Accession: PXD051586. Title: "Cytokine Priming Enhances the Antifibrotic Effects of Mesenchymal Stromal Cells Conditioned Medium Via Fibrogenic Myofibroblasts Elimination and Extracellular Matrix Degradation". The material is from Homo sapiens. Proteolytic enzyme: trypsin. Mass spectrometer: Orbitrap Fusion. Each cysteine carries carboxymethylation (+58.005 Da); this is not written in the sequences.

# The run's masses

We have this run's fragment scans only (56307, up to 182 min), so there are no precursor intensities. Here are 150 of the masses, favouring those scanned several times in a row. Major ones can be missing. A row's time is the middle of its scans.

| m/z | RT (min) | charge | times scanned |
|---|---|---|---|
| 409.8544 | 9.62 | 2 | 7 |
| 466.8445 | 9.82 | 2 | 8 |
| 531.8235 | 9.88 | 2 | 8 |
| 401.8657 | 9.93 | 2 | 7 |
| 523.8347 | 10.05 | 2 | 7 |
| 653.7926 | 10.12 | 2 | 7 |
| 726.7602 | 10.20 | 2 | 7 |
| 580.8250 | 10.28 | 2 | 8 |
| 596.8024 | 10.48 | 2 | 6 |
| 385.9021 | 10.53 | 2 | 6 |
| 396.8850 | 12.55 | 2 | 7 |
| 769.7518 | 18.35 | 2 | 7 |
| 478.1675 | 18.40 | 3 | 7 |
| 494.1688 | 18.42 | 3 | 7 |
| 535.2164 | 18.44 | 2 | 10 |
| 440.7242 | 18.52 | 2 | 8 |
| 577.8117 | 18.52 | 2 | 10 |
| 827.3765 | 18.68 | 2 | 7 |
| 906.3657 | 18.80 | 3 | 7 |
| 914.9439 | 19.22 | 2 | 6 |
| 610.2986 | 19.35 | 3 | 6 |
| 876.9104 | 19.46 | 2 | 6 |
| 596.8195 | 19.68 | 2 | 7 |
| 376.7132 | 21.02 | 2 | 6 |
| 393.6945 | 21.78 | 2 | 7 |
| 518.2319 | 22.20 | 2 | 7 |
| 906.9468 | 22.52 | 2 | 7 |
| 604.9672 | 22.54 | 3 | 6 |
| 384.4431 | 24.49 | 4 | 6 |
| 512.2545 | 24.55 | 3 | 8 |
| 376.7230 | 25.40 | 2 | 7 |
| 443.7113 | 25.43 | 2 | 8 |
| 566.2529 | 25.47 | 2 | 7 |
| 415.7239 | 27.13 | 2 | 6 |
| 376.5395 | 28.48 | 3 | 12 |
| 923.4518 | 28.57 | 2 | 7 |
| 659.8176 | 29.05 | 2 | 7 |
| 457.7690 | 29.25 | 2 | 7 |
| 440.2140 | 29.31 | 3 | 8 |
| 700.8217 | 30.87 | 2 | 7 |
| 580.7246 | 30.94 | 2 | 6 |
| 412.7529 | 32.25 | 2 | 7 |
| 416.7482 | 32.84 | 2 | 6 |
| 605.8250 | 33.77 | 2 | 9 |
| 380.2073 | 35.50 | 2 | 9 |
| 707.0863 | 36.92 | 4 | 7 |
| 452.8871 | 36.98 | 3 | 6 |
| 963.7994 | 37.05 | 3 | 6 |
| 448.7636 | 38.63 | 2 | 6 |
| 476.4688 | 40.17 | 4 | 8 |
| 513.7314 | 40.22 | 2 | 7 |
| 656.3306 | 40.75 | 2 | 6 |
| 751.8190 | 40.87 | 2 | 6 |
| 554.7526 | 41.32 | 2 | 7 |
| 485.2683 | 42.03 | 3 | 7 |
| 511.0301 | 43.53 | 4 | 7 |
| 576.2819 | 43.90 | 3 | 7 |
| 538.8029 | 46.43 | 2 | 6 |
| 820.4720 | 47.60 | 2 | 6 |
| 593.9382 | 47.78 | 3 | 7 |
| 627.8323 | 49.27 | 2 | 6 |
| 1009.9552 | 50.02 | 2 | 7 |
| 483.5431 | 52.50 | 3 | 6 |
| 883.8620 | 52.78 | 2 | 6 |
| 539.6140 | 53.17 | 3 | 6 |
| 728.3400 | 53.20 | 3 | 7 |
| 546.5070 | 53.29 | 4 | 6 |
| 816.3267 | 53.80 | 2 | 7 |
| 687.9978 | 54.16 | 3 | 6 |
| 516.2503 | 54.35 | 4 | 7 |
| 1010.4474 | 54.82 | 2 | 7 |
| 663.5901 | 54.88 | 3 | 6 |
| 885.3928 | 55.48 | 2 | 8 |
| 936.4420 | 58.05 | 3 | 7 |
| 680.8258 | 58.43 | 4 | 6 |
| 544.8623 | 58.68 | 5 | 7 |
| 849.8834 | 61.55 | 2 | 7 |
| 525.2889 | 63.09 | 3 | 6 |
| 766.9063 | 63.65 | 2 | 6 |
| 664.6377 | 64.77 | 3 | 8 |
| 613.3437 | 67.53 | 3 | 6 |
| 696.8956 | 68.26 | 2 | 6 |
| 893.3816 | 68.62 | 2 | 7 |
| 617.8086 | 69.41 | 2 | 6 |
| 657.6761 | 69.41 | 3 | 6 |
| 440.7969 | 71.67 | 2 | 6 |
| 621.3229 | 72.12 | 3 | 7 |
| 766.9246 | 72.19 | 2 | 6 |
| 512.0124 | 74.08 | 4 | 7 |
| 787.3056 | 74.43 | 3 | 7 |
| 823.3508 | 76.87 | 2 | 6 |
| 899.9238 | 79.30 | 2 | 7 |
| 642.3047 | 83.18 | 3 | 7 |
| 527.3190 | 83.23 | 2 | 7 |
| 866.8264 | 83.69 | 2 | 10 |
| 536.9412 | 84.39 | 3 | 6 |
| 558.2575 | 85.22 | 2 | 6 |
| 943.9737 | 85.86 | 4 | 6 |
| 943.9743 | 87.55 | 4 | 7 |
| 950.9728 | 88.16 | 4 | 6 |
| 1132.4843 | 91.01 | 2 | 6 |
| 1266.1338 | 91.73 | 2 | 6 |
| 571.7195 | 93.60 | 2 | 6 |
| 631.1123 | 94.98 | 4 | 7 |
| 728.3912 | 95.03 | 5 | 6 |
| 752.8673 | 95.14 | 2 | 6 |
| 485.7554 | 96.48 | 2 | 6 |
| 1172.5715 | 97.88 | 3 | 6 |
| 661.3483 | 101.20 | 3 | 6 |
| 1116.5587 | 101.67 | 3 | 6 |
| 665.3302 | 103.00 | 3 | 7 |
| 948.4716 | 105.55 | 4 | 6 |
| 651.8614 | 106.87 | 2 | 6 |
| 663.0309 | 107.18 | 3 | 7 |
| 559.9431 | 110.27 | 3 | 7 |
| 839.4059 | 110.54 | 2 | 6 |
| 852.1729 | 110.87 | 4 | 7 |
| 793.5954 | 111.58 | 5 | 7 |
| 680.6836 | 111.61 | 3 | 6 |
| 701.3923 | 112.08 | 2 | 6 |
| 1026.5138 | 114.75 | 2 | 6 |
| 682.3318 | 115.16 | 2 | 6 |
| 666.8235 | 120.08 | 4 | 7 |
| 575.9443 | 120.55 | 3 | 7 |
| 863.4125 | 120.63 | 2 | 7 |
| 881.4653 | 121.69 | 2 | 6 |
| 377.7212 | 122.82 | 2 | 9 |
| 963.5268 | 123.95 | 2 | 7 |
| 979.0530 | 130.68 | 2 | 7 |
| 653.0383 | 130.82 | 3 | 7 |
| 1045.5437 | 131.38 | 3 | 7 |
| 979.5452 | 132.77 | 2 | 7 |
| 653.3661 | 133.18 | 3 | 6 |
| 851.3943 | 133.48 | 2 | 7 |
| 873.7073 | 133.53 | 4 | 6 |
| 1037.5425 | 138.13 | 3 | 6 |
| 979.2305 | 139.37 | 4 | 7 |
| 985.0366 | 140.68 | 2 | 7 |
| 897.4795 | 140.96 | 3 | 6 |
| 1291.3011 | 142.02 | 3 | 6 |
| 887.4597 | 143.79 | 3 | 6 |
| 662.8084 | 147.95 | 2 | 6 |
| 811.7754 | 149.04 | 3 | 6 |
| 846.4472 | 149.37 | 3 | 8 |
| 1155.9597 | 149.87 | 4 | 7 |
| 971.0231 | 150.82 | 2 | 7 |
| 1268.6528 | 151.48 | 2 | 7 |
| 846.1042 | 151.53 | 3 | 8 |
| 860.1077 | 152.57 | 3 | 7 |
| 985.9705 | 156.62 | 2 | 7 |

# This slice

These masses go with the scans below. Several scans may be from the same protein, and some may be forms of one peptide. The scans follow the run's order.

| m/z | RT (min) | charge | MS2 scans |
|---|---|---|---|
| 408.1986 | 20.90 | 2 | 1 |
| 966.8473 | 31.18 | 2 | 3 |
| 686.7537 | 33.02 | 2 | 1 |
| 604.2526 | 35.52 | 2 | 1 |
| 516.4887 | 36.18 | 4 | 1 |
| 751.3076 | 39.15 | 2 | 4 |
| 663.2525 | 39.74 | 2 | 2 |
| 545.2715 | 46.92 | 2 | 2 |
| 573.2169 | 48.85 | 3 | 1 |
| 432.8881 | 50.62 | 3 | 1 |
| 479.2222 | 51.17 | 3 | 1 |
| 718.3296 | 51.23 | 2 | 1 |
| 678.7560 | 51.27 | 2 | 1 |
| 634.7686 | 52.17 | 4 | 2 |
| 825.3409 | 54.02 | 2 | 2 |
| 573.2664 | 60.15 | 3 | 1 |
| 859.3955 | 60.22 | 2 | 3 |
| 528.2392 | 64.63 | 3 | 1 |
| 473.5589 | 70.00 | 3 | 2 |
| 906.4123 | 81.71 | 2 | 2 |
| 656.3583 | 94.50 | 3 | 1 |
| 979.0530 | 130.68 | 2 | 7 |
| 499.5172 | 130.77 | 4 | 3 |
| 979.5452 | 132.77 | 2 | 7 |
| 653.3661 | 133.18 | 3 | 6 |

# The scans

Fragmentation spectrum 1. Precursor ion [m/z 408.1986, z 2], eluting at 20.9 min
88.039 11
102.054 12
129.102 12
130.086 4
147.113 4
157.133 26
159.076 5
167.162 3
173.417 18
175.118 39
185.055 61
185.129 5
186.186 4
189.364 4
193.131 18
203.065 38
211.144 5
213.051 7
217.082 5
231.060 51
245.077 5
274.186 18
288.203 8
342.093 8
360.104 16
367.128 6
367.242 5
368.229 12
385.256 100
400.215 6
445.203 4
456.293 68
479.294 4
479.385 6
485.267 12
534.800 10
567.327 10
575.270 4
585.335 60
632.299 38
Marked peaks:
mz,ion
175.118,y1
288.203,y2
385.256,y3
456.293,y4
585.335,y5
231.060,b2
360.104,b3
367.242,y3-H2O
368.229,y3-NH3
567.327,y5-H2O
213.051,b2-H2O
342.093,b3-H2O
88.039,a1
203.065,a2
211.144,internal PL
217.082,internal DE-CO
245.077,internal DE
102.054,immonium E
Proposed sequence: DDEAPLR
Probability correct: 99%
Other candidates: none close
Protein: Insulin-like growth factor-binding protein 6 (IGFBP6, P24592)

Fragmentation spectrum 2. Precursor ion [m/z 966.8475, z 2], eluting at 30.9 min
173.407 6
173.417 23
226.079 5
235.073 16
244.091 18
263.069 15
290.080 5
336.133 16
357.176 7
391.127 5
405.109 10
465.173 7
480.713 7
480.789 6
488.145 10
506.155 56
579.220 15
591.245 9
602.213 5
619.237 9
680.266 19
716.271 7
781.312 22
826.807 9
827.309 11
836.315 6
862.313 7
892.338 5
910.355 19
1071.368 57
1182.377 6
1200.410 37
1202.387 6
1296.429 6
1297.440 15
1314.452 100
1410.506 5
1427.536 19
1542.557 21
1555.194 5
Marked peaks:
mz,ion
336.133,y2
465.173,y3
579.220,y4
680.266,y5
781.312,y6
910.355,y7
1071.368,y8
1200.410,y9
1314.452,y10
1427.536,y11
1542.557,y12
263.069,b2
391.127,b3
506.155,b4
619.237,b5
862.313,b7
892.338,y7-H2O
1410.506,y11-NH3
826.807,y13-H2O(2+)
827.309,y13-NH3(2+)
488.145,b4-H2O
602.213,b5-NH3
235.073,a2
591.245,a5
244.091,internal QD
290.080,internal CQ
357.176,internal QDI
405.109,internal CQD
Proposed sequence: TCQDINECETTNECR
Probability correct: 99%
Other candidates: none close
Protein: EGF-containing fibulin-like extracellular matrix protein 1 (EFEMP1, Q12805)

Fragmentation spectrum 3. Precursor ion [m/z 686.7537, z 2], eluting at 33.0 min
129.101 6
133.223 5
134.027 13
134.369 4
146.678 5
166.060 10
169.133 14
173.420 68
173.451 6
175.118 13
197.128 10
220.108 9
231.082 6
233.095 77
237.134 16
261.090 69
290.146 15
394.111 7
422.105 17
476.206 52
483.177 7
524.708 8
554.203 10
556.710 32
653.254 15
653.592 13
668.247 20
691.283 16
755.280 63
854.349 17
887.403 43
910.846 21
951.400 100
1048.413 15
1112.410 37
Marked peaks:
mz,ion
175.118,y1
554.203,y4
668.247,y5
755.280,y6
854.349,y7
951.400,y8
476.206,y8(2+)
1112.410,y9
556.710,y9(2+)
261.090,b2
422.105,b3
691.283,y6-CH4SO
887.403,y8-CH4SO
1048.413,y9-CH4SO
524.708,y9-CH4SO(2+)
134.027,a1
233.095,a2
394.111,a3
169.133,internal PV-CO
197.128,internal PV
Proposed sequence: CVCPVSNAM(ox)CR
Probability correct: 99%
Other candidates: none close
Protein: EGF-containing fibulin-like extracellular matrix protein 1 (EFEMP1, Q12805)

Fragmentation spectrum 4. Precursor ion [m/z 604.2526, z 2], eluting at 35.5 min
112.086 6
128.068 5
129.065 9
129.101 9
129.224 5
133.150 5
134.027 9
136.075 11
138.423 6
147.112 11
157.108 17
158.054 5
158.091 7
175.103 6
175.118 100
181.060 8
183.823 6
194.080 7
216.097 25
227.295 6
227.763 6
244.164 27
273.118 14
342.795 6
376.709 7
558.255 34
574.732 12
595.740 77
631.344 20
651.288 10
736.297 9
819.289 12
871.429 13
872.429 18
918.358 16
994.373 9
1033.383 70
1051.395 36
Marked peaks:
mz,ion
175.118,y1
994.373,y7
1051.395,y8
819.289,b6
918.358,b7
1033.383,b8
157.108,y1-H2O
158.091,y1-NH3
273.118,y2-NH3
595.740,p-NH3(2+)
112.086,immonium R-NH3
Proposed sequence: RGPCWCVDR
Probability correct: 99%
Other candidates: none close
Protein: Insulin-like growth factor-binding protein 6 (IGFBP6, P24592)

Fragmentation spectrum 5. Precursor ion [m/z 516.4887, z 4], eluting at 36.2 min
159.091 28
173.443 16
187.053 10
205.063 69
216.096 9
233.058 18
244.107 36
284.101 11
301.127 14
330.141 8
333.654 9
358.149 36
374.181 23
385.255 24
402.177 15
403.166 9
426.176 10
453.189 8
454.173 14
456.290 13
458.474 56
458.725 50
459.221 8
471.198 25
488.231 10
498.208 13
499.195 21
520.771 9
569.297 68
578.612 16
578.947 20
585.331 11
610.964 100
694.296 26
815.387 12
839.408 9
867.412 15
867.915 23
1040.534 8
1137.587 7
Against scan 1, this peptide measures about 1247.54 Da heavier. The peaks in common include scan 1's y3, y4 and y5.
Marked peaks:
mz,ion
385.255,y3
456.290,y4
585.331,y5
815.387,y7
1040.534,y9
520.771,y9(2+)
1137.587,y10
569.297,y10(2+)
867.412,y15(2+)
578.612,y15(3+)
610.964,y16(3+)
458.474,y16(4+)
233.058,b2
205.063,a2
403.166,internal LQC
694.296,internal PGLQCH
458.725,y16(4+)+i
578.947,y15(3+)+i
867.915,y15(2+)+i
Proposed sequence: CAPGLQCHPPKDDEAPLR
Probability correct: 90%
Other candidates: none close
Protein: Insulin-like growth factor-binding protein 6 (IGFBP6, P24592)

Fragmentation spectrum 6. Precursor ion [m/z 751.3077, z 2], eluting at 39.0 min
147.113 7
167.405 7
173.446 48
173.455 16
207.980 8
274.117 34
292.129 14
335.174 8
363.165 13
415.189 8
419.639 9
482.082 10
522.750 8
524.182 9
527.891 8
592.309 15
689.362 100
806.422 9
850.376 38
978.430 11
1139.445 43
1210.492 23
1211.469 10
Marked peaks:
mz,ion
147.113,y1
592.309,y5
689.362,y6
850.376,y7
978.430,y8
1139.445,y9
1210.492,y10
292.129,b3
363.165,b4
524.182,b5
274.117,b3-H2O
335.174,a4
Proposed sequence: GSFACQCPPGYQK
Probability correct: 99%
Other candidates: none close
Protein: EGF-containing fibulin-like extracellular matrix protein 1 (EFEMP1, Q12805)

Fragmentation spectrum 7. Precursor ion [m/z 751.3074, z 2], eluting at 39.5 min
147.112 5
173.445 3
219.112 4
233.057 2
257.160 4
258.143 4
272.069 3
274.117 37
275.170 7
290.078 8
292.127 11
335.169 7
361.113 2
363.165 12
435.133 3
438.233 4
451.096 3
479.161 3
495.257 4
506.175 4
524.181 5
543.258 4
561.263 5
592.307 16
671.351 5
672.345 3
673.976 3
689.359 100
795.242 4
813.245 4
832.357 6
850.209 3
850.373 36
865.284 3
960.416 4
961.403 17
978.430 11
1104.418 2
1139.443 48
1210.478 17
The same precursor as scan 6 and at about the same time. Recurring here: scan 6's b5, y1, y5, y6, y7, y8, y9 and y10.
Marked peaks:
mz,ion
147.112,y1
275.170,y2
438.233,y3
495.257,y4
592.307,y5
689.359,y6
850.373,y7
978.430,y8
1139.443,y9
1210.478,y10
292.127,b3
363.165,b4
524.181,b5
813.245,b7
257.160,y2-H2O
258.143,y2-NH3
961.403,y8-NH3
274.117,b3-H2O
795.242,b7-H2O
335.169,a4
219.112,internal FA
233.057,internal AC
290.078,internal CQ
361.113,internal ACQ
451.096,internal CQC
Proposed sequence: GSFACQCPPGYQK
Probability correct: 99%
Other candidates: none close
Protein: EGF-containing fibulin-like extracellular matrix protein 1 (EFEMP1, Q12805)

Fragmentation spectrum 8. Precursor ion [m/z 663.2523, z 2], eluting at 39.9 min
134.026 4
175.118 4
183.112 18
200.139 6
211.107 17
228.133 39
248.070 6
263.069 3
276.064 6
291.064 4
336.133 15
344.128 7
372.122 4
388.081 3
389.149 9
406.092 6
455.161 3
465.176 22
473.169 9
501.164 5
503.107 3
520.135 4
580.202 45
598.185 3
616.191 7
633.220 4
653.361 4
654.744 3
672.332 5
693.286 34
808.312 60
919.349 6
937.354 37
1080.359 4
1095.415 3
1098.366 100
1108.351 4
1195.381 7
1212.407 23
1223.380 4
Marked peaks:
mz,ion
175.118,y1
336.133,y2
465.176,y3
580.202,y4
693.286,y5
808.312,y6
937.354,y7
1098.366,y8
1212.407,y9
228.133,b2
389.149,b3
633.220,b5
919.349,y7-H2O
1080.359,y8-H2O
1195.381,y9-NH3
211.107,b2-NH3
372.122,b3-NH3
501.164,b4-NH3
616.191,b5-NH3
200.139,a2
654.744,p-NH3(2+)
248.070,internal NC-CO
263.069,internal CE-CO
276.064,internal NC
291.064,internal CE
388.081,internal CED-H2O
406.092,internal CED
520.135,internal NCED
Proposed sequence: LNCEDIDECR
Probability correct: 99%
Other candidates: none close
Protein: EGF-containing fibulin-like extracellular matrix protein 1 (EFEMP1, Q12805)

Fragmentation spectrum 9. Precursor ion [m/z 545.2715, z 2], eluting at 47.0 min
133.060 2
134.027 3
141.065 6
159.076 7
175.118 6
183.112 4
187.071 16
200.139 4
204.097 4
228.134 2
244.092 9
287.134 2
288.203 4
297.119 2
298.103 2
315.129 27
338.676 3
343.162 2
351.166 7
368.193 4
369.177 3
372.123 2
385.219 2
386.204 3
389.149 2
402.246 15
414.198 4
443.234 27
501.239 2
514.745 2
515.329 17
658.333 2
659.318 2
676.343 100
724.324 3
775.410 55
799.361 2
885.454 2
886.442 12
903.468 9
Marked peaks:
mz,ion
175.118,y1
288.203,y2
402.246,y3
515.329,y4
676.343,y5
338.676,y5(2+)
775.410,y6
903.468,y7
187.071,b2
315.129,b3
414.198,b4
385.219,y3-NH3
659.318,y5-NH3
886.442,y7-NH3
501.239,y8-NH3(2+)
297.119,b3-H2O
298.103,b3-NH3
159.076,a2
287.134,a3
386.204,a4
200.139,internal QV-CO
228.134,internal QV
244.092,internal DQ
343.162,internal DQV
389.149,internal QVC
Proposed sequence: ADQVCINLR
Probability correct: 99%
Other candidates: none close
Protein: EGF-containing fibulin-like extracellular matrix protein 1 (EFEMP1, Q12805)

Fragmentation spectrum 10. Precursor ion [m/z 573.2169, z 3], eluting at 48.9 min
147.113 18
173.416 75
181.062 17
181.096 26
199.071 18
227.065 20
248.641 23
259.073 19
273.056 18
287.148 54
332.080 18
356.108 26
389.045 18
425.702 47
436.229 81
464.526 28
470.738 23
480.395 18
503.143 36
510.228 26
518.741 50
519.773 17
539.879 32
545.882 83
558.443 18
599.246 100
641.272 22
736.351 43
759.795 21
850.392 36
Marked peaks:
mz,ion
436.229,y4
287.148,y5(2+)
736.351,y6
850.392,y7
425.702,y7(2+)
518.741,y8(2+)
599.246,y9(2+)
510.228,y8-NH3(2+)
227.065,b2-H2O
356.108,b3-H2O
503.143,b4-H2O
Proposed sequence: EDEM(ox)CWNYHGGFR
Probability correct: 99%
Other candidates: none close
Protein: EGF-containing fibulin-like extracellular matrix protein 1 (EFEMP1, Q12805)

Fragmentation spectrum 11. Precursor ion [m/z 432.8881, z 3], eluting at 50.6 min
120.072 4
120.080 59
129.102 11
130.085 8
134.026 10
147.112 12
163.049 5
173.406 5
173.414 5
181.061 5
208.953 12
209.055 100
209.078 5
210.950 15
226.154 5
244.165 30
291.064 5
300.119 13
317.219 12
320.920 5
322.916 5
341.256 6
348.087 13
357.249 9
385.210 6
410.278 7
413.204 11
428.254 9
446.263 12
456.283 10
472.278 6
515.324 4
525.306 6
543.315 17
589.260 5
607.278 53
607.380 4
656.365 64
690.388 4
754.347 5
Marked peaks:
mz,ion
147.112,y1
317.219,y3
446.263,y4
607.278,y5
754.347,y6
341.256,b3
456.283,b4
543.315,b5
690.388,b6
129.102,y1-H2O
130.085,y1-NH3
428.254,y4-H2O
525.306,b5-H2O
515.324,a5
348.087,internal CEG
120.080,immonium F
Proposed sequence: KVLDSFCEGLK
Probability correct: 99%
Other candidates: none close
Protein: Hemoglobin fetal subunit beta (P02081, Bos taurus) (or a close relative), a common contaminant

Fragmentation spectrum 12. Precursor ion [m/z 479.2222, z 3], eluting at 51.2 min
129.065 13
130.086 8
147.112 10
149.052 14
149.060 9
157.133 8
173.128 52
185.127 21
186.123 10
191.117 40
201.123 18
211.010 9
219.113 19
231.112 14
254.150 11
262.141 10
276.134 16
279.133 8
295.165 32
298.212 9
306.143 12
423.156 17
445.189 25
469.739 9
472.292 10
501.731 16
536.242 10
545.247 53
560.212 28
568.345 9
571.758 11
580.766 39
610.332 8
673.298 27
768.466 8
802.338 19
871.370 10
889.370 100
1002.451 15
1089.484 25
Marked peaks:
mz,ion
147.112,y1
262.141,y2
423.156,y3
560.212,y4
673.298,y5
802.338,y6
889.370,y7
445.189,y7(2+)
1002.451,y8
501.731,y8(2+)
1089.484,y9
545.247,y9(2+)
580.766,y10(2+)
129.065,b2
276.134,b3
130.086,y1-NH3
871.370,y7-H2O
536.242,y9-H2O(2+)
571.758,y10-H2O(2+)
173.128,internal SL-CO
191.117,internal AF-CO
201.123,internal SL
219.113,internal AF
306.143,internal FAS
Proposed sequence: GAFASLSELHCDK
Probability correct: 99%
Other candidates: none close
Protein: Hemoglobin fetal subunit beta (P02081, Bos taurus) (or a close relative), a common contaminant

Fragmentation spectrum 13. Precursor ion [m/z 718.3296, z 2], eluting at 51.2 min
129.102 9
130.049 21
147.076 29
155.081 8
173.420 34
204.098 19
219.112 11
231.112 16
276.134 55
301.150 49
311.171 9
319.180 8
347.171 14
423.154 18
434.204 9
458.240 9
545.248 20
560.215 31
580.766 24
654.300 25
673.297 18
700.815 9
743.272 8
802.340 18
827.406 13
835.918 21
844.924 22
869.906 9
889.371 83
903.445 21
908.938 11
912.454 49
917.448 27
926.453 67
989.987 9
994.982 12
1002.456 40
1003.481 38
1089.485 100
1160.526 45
The same neutral mass as scan 12, in a different charge state and at about the same time. The peaks in common include scan 12's y4, y5, y6, y7, y8, y9, y9(2+) and y10(2+).
Marked peaks:
mz,ion
423.154,y3
560.215,y4
673.297,y5
802.340,y6
889.371,y7
1002.456,y8
1089.485,y9
545.248,y9(2+)
1160.526,y10
580.766,y10(2+)
654.300,y11(2+)
276.134,b3
347.171,b4
434.204,b5
129.102,y1-H2O
219.112,internal AF
Proposed sequence: GAFASLSELHCDK
Probability correct: 99%
Other candidates: none close
Protein: Hemoglobin fetal subunit beta (P02081, Bos taurus) (or a close relative), a common contaminant

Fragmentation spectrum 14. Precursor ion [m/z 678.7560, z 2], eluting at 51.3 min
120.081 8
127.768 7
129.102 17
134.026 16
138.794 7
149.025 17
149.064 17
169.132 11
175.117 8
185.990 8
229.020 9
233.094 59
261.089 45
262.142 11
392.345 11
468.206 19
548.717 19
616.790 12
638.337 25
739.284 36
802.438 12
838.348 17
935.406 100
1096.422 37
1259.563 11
Relative to scan 3, the neutral mass is about 16.00 Da lighter. The peaks in common include scan 3's b2 and y1. Moved by the same mass, divided by the ion's charge: that scan's y6 to 739.284, y7 to 838.348, y8 to 935.406, y8(2+) to 468.206, y9 to 1096.422.
Marked peaks:
mz,ion
175.117,y1
739.284,y6
838.348,y7
935.406,y8
468.206,y8(2+)
1096.422,y9
548.717,y9(2+)
261.089,b2
134.026,a1
233.094,a2
Proposed sequence: CVCPVSNAMCR
Probability correct: 99%
Other candidates: none close
Protein: EGF-containing fibulin-like extracellular matrix protein 1 (EFEMP1, Q12805)

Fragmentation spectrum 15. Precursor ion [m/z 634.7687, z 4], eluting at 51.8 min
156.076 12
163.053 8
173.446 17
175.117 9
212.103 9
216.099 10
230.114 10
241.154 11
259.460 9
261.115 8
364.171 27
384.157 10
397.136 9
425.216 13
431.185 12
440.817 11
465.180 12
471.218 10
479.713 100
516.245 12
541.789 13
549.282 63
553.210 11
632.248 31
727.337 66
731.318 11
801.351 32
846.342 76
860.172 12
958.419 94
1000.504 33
Marked peaks:
mz,ion
175.117,y1
431.185,y6(2+)
958.419,y7
479.713,y7(2+)
632.248,b5
731.318,b6
846.342,b7
471.218,b8-H2O(2+)
Proposed sequence: RGEQCVDIDECTIPPYCHQR
Probability correct: 90%
Other candidates: none close
Protein: EGF-containing fibulin-like extracellular matrix protein 1 (EFEMP1, Q12805)

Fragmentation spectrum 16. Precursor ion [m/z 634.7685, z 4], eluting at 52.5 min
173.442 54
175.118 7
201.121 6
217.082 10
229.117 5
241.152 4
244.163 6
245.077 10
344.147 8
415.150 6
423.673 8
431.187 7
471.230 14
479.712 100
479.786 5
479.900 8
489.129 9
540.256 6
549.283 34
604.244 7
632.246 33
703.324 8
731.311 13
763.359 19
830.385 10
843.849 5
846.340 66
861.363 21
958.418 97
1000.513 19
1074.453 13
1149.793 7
The same precursor as scan 15. Recurring here: that scan's b5, b6, b7, y1, y6(2+), y7 and y7(2+).
Marked peaks:
mz,ion
175.118,y1
861.363,y6
431.187,y6(2+)
958.418,y7
479.712,y7(2+)
471.230,b4
632.246,b5
731.311,b6
846.340,b7
423.673,b7(2+)
1074.453,b9
201.121,internal DI-CO
217.082,internal DE-CO
229.117,internal DI
245.077,internal DE
Proposed sequence: RGEQCVDIDECTIPPYCHQR
Probability correct: 90%
Other candidates: none close
Protein: EGF-containing fibulin-like extracellular matrix protein 1 (EFEMP1, Q12805)

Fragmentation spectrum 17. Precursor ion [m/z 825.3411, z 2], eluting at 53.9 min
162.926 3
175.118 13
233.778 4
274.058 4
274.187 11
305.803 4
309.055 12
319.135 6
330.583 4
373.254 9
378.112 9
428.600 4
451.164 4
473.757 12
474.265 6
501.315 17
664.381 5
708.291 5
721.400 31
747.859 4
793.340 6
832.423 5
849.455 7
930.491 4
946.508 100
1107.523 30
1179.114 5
Marked peaks:
mz,ion
175.118,y1
274.187,y2
373.254,y3
501.315,y4
664.381,y5
721.400,y6
849.455,y7
946.508,y8
473.757,y8(2+)
1107.523,y9
708.291,y11(2+)
832.423,y7-NH3
378.112,b3-H2O
793.340,p-CH4SO(2+)
309.055,internal CM(ox)
Proposed sequence: FSCM(ox)CPQGYQVVR
Probability correct: 99%
Other candidates: none close
Protein: EGF-containing fibulin-like extracellular matrix protein 1 (EFEMP1, Q12805)

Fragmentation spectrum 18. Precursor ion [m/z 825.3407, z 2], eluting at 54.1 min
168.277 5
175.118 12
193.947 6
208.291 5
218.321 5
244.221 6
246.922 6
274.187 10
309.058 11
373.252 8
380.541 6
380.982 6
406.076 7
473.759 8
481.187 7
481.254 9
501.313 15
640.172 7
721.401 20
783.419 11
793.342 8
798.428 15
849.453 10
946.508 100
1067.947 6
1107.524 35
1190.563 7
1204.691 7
Same precursor as scan 17 and at about the same time. The peaks in common include scan 17's y2, y3, y4, y6, y7, y8, y8(2+) and y9.
Marked peaks:
mz,ion
175.118,y1
274.187,y2
373.252,y3
501.313,y4
721.401,y6
849.453,y7
946.508,y8
473.759,y8(2+)
1107.524,y9
1190.563,y10-CH4SO
640.172,b5-CH4SO
793.342,p-CH4SO(2+)
309.058,internal CM(ox)
Proposed sequence: FSCM(ox)CPQGYQVVR
Probability correct: 99%
Other candidates: none close
Protein: EGF-containing fibulin-like extracellular matrix protein 1 (EFEMP1, Q12805)

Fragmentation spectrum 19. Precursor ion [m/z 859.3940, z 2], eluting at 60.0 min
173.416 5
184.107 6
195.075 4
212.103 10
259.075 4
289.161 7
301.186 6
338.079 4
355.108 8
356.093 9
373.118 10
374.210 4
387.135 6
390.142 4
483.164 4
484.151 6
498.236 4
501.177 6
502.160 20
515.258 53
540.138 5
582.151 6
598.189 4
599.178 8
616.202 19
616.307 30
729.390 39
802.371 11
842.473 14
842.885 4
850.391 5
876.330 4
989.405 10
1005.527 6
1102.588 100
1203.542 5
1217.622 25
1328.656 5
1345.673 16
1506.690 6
Marked peaks:
mz,ion
289.161,y2
515.258,y4
616.307,y5
729.390,y6
842.473,y7
1005.527,y8
1102.588,y9
1217.622,y10
1345.673,y11
1506.690,y12
802.371,y13(2+)
212.103,b2
373.118,b3
501.177,b4
616.202,b5
876.330,b7
989.405,b8
1203.542,b10
498.236,y4-NH3
1328.656,y11-NH3
195.075,b2-NH3
355.108,b3-H2O
356.093,b3-NH3
483.164,b4-H2O
484.151,b4-NH3
598.189,b5-H2O
599.178,b5-NH3
184.107,a2
850.391,p-H2O(2+)
259.075,internal PC
374.210,internal PYI
387.135,internal PCQ
502.160,internal PCQD
Proposed sequence: NPCQDPYILTPENR
Probability correct: 99%
Other candidates: none close
Protein: EGF-containing fibulin-like extracellular matrix protein 1 (EFEMP1, Q12805)

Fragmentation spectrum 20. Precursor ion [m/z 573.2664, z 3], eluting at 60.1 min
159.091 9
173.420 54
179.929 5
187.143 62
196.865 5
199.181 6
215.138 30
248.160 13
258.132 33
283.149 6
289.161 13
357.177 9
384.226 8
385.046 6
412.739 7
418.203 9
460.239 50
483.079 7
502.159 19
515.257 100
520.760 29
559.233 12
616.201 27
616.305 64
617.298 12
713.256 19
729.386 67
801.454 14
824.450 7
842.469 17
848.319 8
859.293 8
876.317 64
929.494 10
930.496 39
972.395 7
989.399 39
Same neutral mass as scan 19, at another charge and at about the same time. The peaks in common include that scan's b5, b7, b8, y2, y4, y5, y6 and y7.
Marked peaks:
mz,ion
289.161,y2
418.203,y3
515.257,y4
258.132,y4(2+)
616.305,y5
729.386,y6
842.469,y7
616.201,b5
713.256,b6
876.317,b7
989.399,b8
412.739,y7-H2O(2+)
859.293,b7-NH3
848.319,a7
187.143,internal LT-CO
215.138,internal LT
502.159,internal PCQD
Proposed sequence: NPCQDPYILTPENR
Probability correct: 99%
Other candidates: none close
Protein: EGF-containing fibulin-like extracellular matrix protein 1 (EFEMP1, Q12805)

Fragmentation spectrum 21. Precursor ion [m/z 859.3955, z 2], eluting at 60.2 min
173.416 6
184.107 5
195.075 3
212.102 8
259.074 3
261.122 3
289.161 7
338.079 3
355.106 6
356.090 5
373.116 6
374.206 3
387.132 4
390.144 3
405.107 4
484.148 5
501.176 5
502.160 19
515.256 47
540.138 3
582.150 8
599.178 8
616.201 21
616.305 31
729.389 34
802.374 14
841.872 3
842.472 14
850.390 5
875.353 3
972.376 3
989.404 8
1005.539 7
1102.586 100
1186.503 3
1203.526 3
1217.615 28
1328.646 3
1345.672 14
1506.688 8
The same neutral mass as scan 20, in a different charge state and at about the same time. The peaks in common include scan 20's b5, b8, y2, y4, y5, y6 and y7.
Marked peaks:
mz,ion
289.161,y2
515.256,y4
616.305,y5
729.389,y6
842.472,y7
1005.539,y8
1102.586,y9
1217.615,y10
1345.672,y11
1506.688,y12
802.374,y13(2+)
212.102,b2
373.116,b3
501.176,b4
616.201,b5
989.404,b8
1203.526,b10
1328.646,y11-NH3
195.075,b2-NH3
355.106,b3-H2O
356.090,b3-NH3
484.148,b4-NH3
599.178,b5-NH3
972.376,b8-NH3
1186.503,b10-NH3
184.107,a2
850.390,p-H2O(2+)
259.074,internal PC
261.122,internal PY
374.206,internal PYI
387.132,internal PCQ
405.107,internal CQD
502.160,internal PCQD
Proposed sequence: NPCQDPYILTPENR
Probability correct: 99%
Other candidates: none close
Protein: EGF-containing fibulin-like extracellular matrix protein 1 (EFEMP1, Q12805)

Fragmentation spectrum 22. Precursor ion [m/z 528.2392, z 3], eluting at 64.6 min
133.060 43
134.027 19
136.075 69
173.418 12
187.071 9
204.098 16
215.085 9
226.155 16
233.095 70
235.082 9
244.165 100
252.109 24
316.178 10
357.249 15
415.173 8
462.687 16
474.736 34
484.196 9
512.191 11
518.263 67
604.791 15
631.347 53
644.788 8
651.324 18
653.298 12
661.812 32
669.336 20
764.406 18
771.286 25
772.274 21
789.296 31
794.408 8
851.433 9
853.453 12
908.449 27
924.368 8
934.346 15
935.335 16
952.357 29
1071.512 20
Marked peaks:
mz,ion
244.165,y2
357.249,y3
518.263,y4
631.347,y5
316.178,y5(2+)
794.408,y6
851.433,y7
908.449,y8
1071.512,y9
604.791,y10(2+)
661.812,y11(2+)
512.191,b4
789.296,b7
952.357,b8
226.155,y2-H2O
653.298,y11-NH3(2+)
771.286,b7-H2O
772.274,b7-NH3
934.346,b8-H2O
935.335,b8-NH3
134.027,a1
233.095,a2
484.196,a4
924.368,a8
252.109,internal NH
415.173,internal NHY
136.075,immonium Y
Proposed sequence: CVNHYGGYLCLPK
Probability correct: 99%
Other candidates: none close
Protein: EGF-containing fibulin-like extracellular matrix protein 1 (EFEMP1, Q12805)

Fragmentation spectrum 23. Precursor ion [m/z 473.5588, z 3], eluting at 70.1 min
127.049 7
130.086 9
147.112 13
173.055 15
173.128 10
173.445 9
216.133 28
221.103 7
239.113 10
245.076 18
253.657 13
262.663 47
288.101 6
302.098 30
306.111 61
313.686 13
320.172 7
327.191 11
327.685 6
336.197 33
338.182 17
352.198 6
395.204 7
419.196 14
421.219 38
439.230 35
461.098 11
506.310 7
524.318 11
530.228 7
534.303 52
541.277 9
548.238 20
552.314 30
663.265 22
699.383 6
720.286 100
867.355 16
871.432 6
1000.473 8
Marked peaks: none
Proposed sequence: unassigned
A peptide near this m/z would explain some peaks: SLHTLFGDELCK (3+, m/z 474.23): y1 147.112, b3 338.182, b4 439.230, b5 552.314, b6 699.383, b8 871.432, b9 1000.473

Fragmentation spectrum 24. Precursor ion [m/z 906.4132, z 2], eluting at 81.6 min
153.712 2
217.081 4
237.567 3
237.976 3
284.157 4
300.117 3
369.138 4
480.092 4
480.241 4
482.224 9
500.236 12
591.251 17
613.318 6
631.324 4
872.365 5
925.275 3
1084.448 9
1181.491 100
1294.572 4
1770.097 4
Marked peaks:
mz,ion
872.365,y6
1084.448,y8
1181.491,y9
591.251,y9(2+)
1294.572,y10
631.324,b6
500.236,b5-H2O
613.318,b6-H2O
217.081,internal SE
Proposed sequence: ISETSLPPDMYECLR
Probability correct: 90%
Other candidates: none close
Protein: Lumican (LUM, P51884)

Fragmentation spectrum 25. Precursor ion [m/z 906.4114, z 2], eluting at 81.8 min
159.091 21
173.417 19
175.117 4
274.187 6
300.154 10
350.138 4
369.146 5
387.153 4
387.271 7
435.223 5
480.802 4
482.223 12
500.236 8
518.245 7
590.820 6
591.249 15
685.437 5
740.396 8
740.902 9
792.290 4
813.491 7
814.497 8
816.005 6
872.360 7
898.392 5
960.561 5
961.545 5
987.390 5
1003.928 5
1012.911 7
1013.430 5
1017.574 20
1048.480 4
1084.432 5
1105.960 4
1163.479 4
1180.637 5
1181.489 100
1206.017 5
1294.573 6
The same precursor as scan 24 and at about the same time. Recurring here: that scan's y6, y8, y9, y9(2+) and y10.
Marked peaks:
mz,ion
175.117,y1
872.360,y6
987.390,y7
1084.432,y8
1181.489,y9
591.249,y9(2+)
1294.573,y10
518.245,b5
1163.479,y9-H2O
500.236,b5-H2O
Proposed sequence: ISETSLPPDMYECLR
Probability correct: 90%
Other candidates: none close
Protein: Lumican (LUM, P51884)

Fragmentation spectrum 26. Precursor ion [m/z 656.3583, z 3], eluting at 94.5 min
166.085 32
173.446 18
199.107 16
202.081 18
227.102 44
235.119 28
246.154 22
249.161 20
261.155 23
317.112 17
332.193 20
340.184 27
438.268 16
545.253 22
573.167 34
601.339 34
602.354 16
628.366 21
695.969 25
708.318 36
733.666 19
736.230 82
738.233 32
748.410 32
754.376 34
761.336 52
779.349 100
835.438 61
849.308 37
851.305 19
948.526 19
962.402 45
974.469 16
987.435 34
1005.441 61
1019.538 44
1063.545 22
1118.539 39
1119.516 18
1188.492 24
Marked peaks:
mz,ion
246.154,y2
601.339,y5
748.410,y6
835.438,y7
948.526,y8
1063.545,y9
628.366,b6
1019.538,b9
Proposed sequence: GLKSLEYLDLSFNQIAR
Probability correct: 90%
Other candidates: none close
Protein: Lumican (LUM, P51884)

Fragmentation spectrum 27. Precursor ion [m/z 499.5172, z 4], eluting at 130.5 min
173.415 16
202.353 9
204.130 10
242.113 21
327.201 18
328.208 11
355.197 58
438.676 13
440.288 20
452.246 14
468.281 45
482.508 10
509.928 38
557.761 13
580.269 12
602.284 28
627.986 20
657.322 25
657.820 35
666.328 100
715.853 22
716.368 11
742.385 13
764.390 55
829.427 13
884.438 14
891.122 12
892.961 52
Marked peaks:
mz,ion
666.328,y11(2+)
764.390,y13(2+)
892.961,y16(2+)
355.197,b4
468.281,b5
557.761,y9-NH3(2+)
657.322,y11-H2O(2+)
657.820,y11-NH3(2+)
884.438,y16-NH3(2+)
327.201,a4
440.288,a5
242.113,internal PSG
452.246,internal PSGLP
Proposed sequence: LPSGLPVSLLTLYLDNNK + a calcium ion in place of two protons (+37.947 Da) (site open)
Probability correct: 40%
Other candidates: none close
Protein: Lumican (LUM, P51884), if the peptide is right

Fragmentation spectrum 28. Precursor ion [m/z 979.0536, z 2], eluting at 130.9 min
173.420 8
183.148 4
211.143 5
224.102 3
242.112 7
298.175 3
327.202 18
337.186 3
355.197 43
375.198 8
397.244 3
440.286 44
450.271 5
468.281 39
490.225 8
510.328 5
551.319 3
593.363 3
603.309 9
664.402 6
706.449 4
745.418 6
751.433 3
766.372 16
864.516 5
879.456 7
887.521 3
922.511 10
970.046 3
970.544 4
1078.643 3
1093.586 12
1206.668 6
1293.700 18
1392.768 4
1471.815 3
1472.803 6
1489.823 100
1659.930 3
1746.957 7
Marked peaks:
mz,ion
375.198,y3
490.225,y4
603.309,y5
766.372,y6
879.456,y7
1093.586,y9
1206.668,y10
1293.700,y11
1392.768,y12
1489.823,y13
745.418,y13(2+)
1659.930,y15
1746.957,y16
922.511,y17(2+)
211.143,b2
298.175,b3
355.197,b4
468.281,b5
664.402,b7
751.433,b8
864.516,b9
1078.643,b11
1471.815,y13-H2O
1472.803,y13-NH3
337.186,b4-H2O
450.271,b5-H2O
183.148,a2
327.202,a4
440.286,a5
970.046,p-H2O(2+)
970.544,p-NH3(2+)
224.102,internal PSG-H2O
242.112,internal PSG
397.244,internal LPVS
510.328,internal PVSLL
551.319,internal PSGLPV
Proposed sequence: LPSGLPVSLLTLYLDNNK
Probability correct: 99%
Other candidates: none close
Protein: Lumican (LUM, P51884)

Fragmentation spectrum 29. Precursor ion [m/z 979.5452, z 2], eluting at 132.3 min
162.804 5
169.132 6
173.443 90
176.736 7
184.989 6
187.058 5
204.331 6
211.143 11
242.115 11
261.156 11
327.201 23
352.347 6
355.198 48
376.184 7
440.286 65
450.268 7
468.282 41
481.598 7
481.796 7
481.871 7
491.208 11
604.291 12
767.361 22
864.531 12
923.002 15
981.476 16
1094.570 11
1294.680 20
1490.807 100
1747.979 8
Against scan 28, this peptide measures about 0.98 Da heavier. Shared peaks include that scan's b2, b4 and b5. Moved by the same mass: scan 28's y3 to 376.184, y4 to 491.208, y5 to 604.291, y6 to 767.361, y9 to 1094.570.
Marked peaks:
mz,ion
261.156,y2
376.184,y3
491.208,y4
604.291,y5
767.361,y6
981.476,y8
1094.570,y9
1294.680,y11
1490.807,y13
923.002,y17(2+)
211.143,b2
355.198,b4
468.282,b5
450.268,b5-H2O
327.201,a4
440.286,a5
242.115,internal PSG
Proposed sequence: LPSGLPVSLLTLYLDN(deam)NK
Probability correct: 85%
Other candidates: LPSGLPVSLLTLYLDNN(deam)K (confidence 10%)
The doubt is over which residue is modified.
Protein: Lumican (LUM, P51884)

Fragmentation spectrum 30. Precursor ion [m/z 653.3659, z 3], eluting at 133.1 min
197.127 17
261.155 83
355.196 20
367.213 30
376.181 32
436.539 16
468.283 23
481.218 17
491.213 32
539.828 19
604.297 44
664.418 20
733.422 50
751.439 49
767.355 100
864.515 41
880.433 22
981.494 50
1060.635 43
The same neutral mass as scan 29, in a different charge state. The peaks in common include that scan's b4, b5, y2, y3, y4, y5, y6 and y8.
Marked peaks:
mz,ion
261.155,y2
376.181,y3
491.213,y4
604.297,y5
767.355,y6
880.433,y7
981.494,y8
355.196,b4
468.283,b5
751.439,b8
864.515,b9
733.422,b8-H2O
1060.635,b11-H2O
197.127,internal PV
Proposed sequence: LPSGLPVSLLTLYLDN(deam)NK
Probability correct: 80%
Other candidates: LPSGLPVSLLTLYLDNN(deam)K (confidence 20%)
The doubt is over which residue is modified.
Protein: Lumican (LUM, P51884)

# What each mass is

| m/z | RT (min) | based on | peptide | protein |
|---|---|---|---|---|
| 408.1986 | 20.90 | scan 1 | DDEAPLR | IGFBP6 |
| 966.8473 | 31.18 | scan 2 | TCQDINECETTNECR | EFEMP1 |
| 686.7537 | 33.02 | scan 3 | CVCPVSNAM(ox)CR | EFEMP1 |
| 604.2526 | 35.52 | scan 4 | RGPCWCVDR | IGFBP6 |
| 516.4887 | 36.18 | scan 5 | CAPGLQCHPPKDDEAPLR | IGFBP6 |
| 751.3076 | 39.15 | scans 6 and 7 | GSFACQCPPGYQK | EFEMP1 |
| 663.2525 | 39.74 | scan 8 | LNCEDIDECR | EFEMP1 |
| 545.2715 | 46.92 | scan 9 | ADQVCINLR | EFEMP1 |
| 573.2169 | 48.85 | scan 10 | EDEM(ox)CWNYHGGFR | EFEMP1 |
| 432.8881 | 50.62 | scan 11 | KVLDSFCEGLK | Hemoglobin fetal subunit beta (P02081) of Bos taurus (or a close relative), a contaminant |
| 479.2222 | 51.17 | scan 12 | GAFASLSELHCDK | Hemoglobin fetal subunit beta (P02081) of Bos taurus (or a close relative), a contaminant |
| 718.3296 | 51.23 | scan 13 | GAFASLSELHCDK | Hemoglobin fetal subunit beta (P02081) of Bos taurus (or a close relative), a contaminant |
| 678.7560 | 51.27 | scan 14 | CVCPVSNAMCR | EFEMP1 |
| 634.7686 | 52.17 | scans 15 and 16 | RGEQCVDIDECTIPPYCHQR | EFEMP1 |
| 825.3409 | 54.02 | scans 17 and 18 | FSCM(ox)CPQGYQVVR | EFEMP1 |
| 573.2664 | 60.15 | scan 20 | NPCQDPYILTPENR | EFEMP1 |
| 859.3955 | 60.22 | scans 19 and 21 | NPCQDPYILTPENR | EFEMP1 |
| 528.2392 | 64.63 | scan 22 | CVNHYGGYLCLPK | EFEMP1 |
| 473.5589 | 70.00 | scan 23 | not assigned | - |
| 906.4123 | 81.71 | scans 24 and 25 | ISETSLPPDMYECLR | LUM |
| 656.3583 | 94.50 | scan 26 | GLKSLEYLDLSFNQIAR | LUM |
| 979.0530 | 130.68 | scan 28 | LPSGLPVSLLTLYLDNNK | LUM |
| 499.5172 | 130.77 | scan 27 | LPSGLPVSLLTLYLDNNK with a calcium ion in place of two protons (+37.947 Da) (unlocalised) (only a guess) | LUM, if the peptide is right |
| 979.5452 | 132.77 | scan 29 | LPSGLPVSLLTLYLDN(deam)NK (site uncertain) | LUM |
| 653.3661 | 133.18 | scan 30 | LPSGLPVSLLTLYLDN(deam)NK (site uncertain) | LUM |

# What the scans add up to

- Scans 1, 4 and 5: 3 peptides of Insulin-like growth factor-binding protein 6 (IGFBP6, P24592). These scans cover residues 78-95 and 209-217 of its 240 residues.
- Scans 2, 3, 6, 7, 8, 9, 10, 14, 15, 16, 17, 18, 19, 20, 21 and 22: 10 peptides of EGF-containing fibulin-like extracellular matrix protein 1 (EFEMP1, Q12805). These scans cover residues 61-73, 186-227, 290-299, 316-328, 331-358 and 363-387 of its 493 residues.
- Scans 11, 12 and 13: 2 peptides of Hemoglobin fetal subunit beta (P02081, Bos taurus), a common contaminant. These scans cover residues 65-75 and 82-94 of its 145 residues.
- Scans 24, 25, 26, 28, 29 and 30: 3 peptides of Lumican (LUM, P51884). These scans cover residues 182-216 and 316-330 of its 338 residues. Scan 27 may belong here too.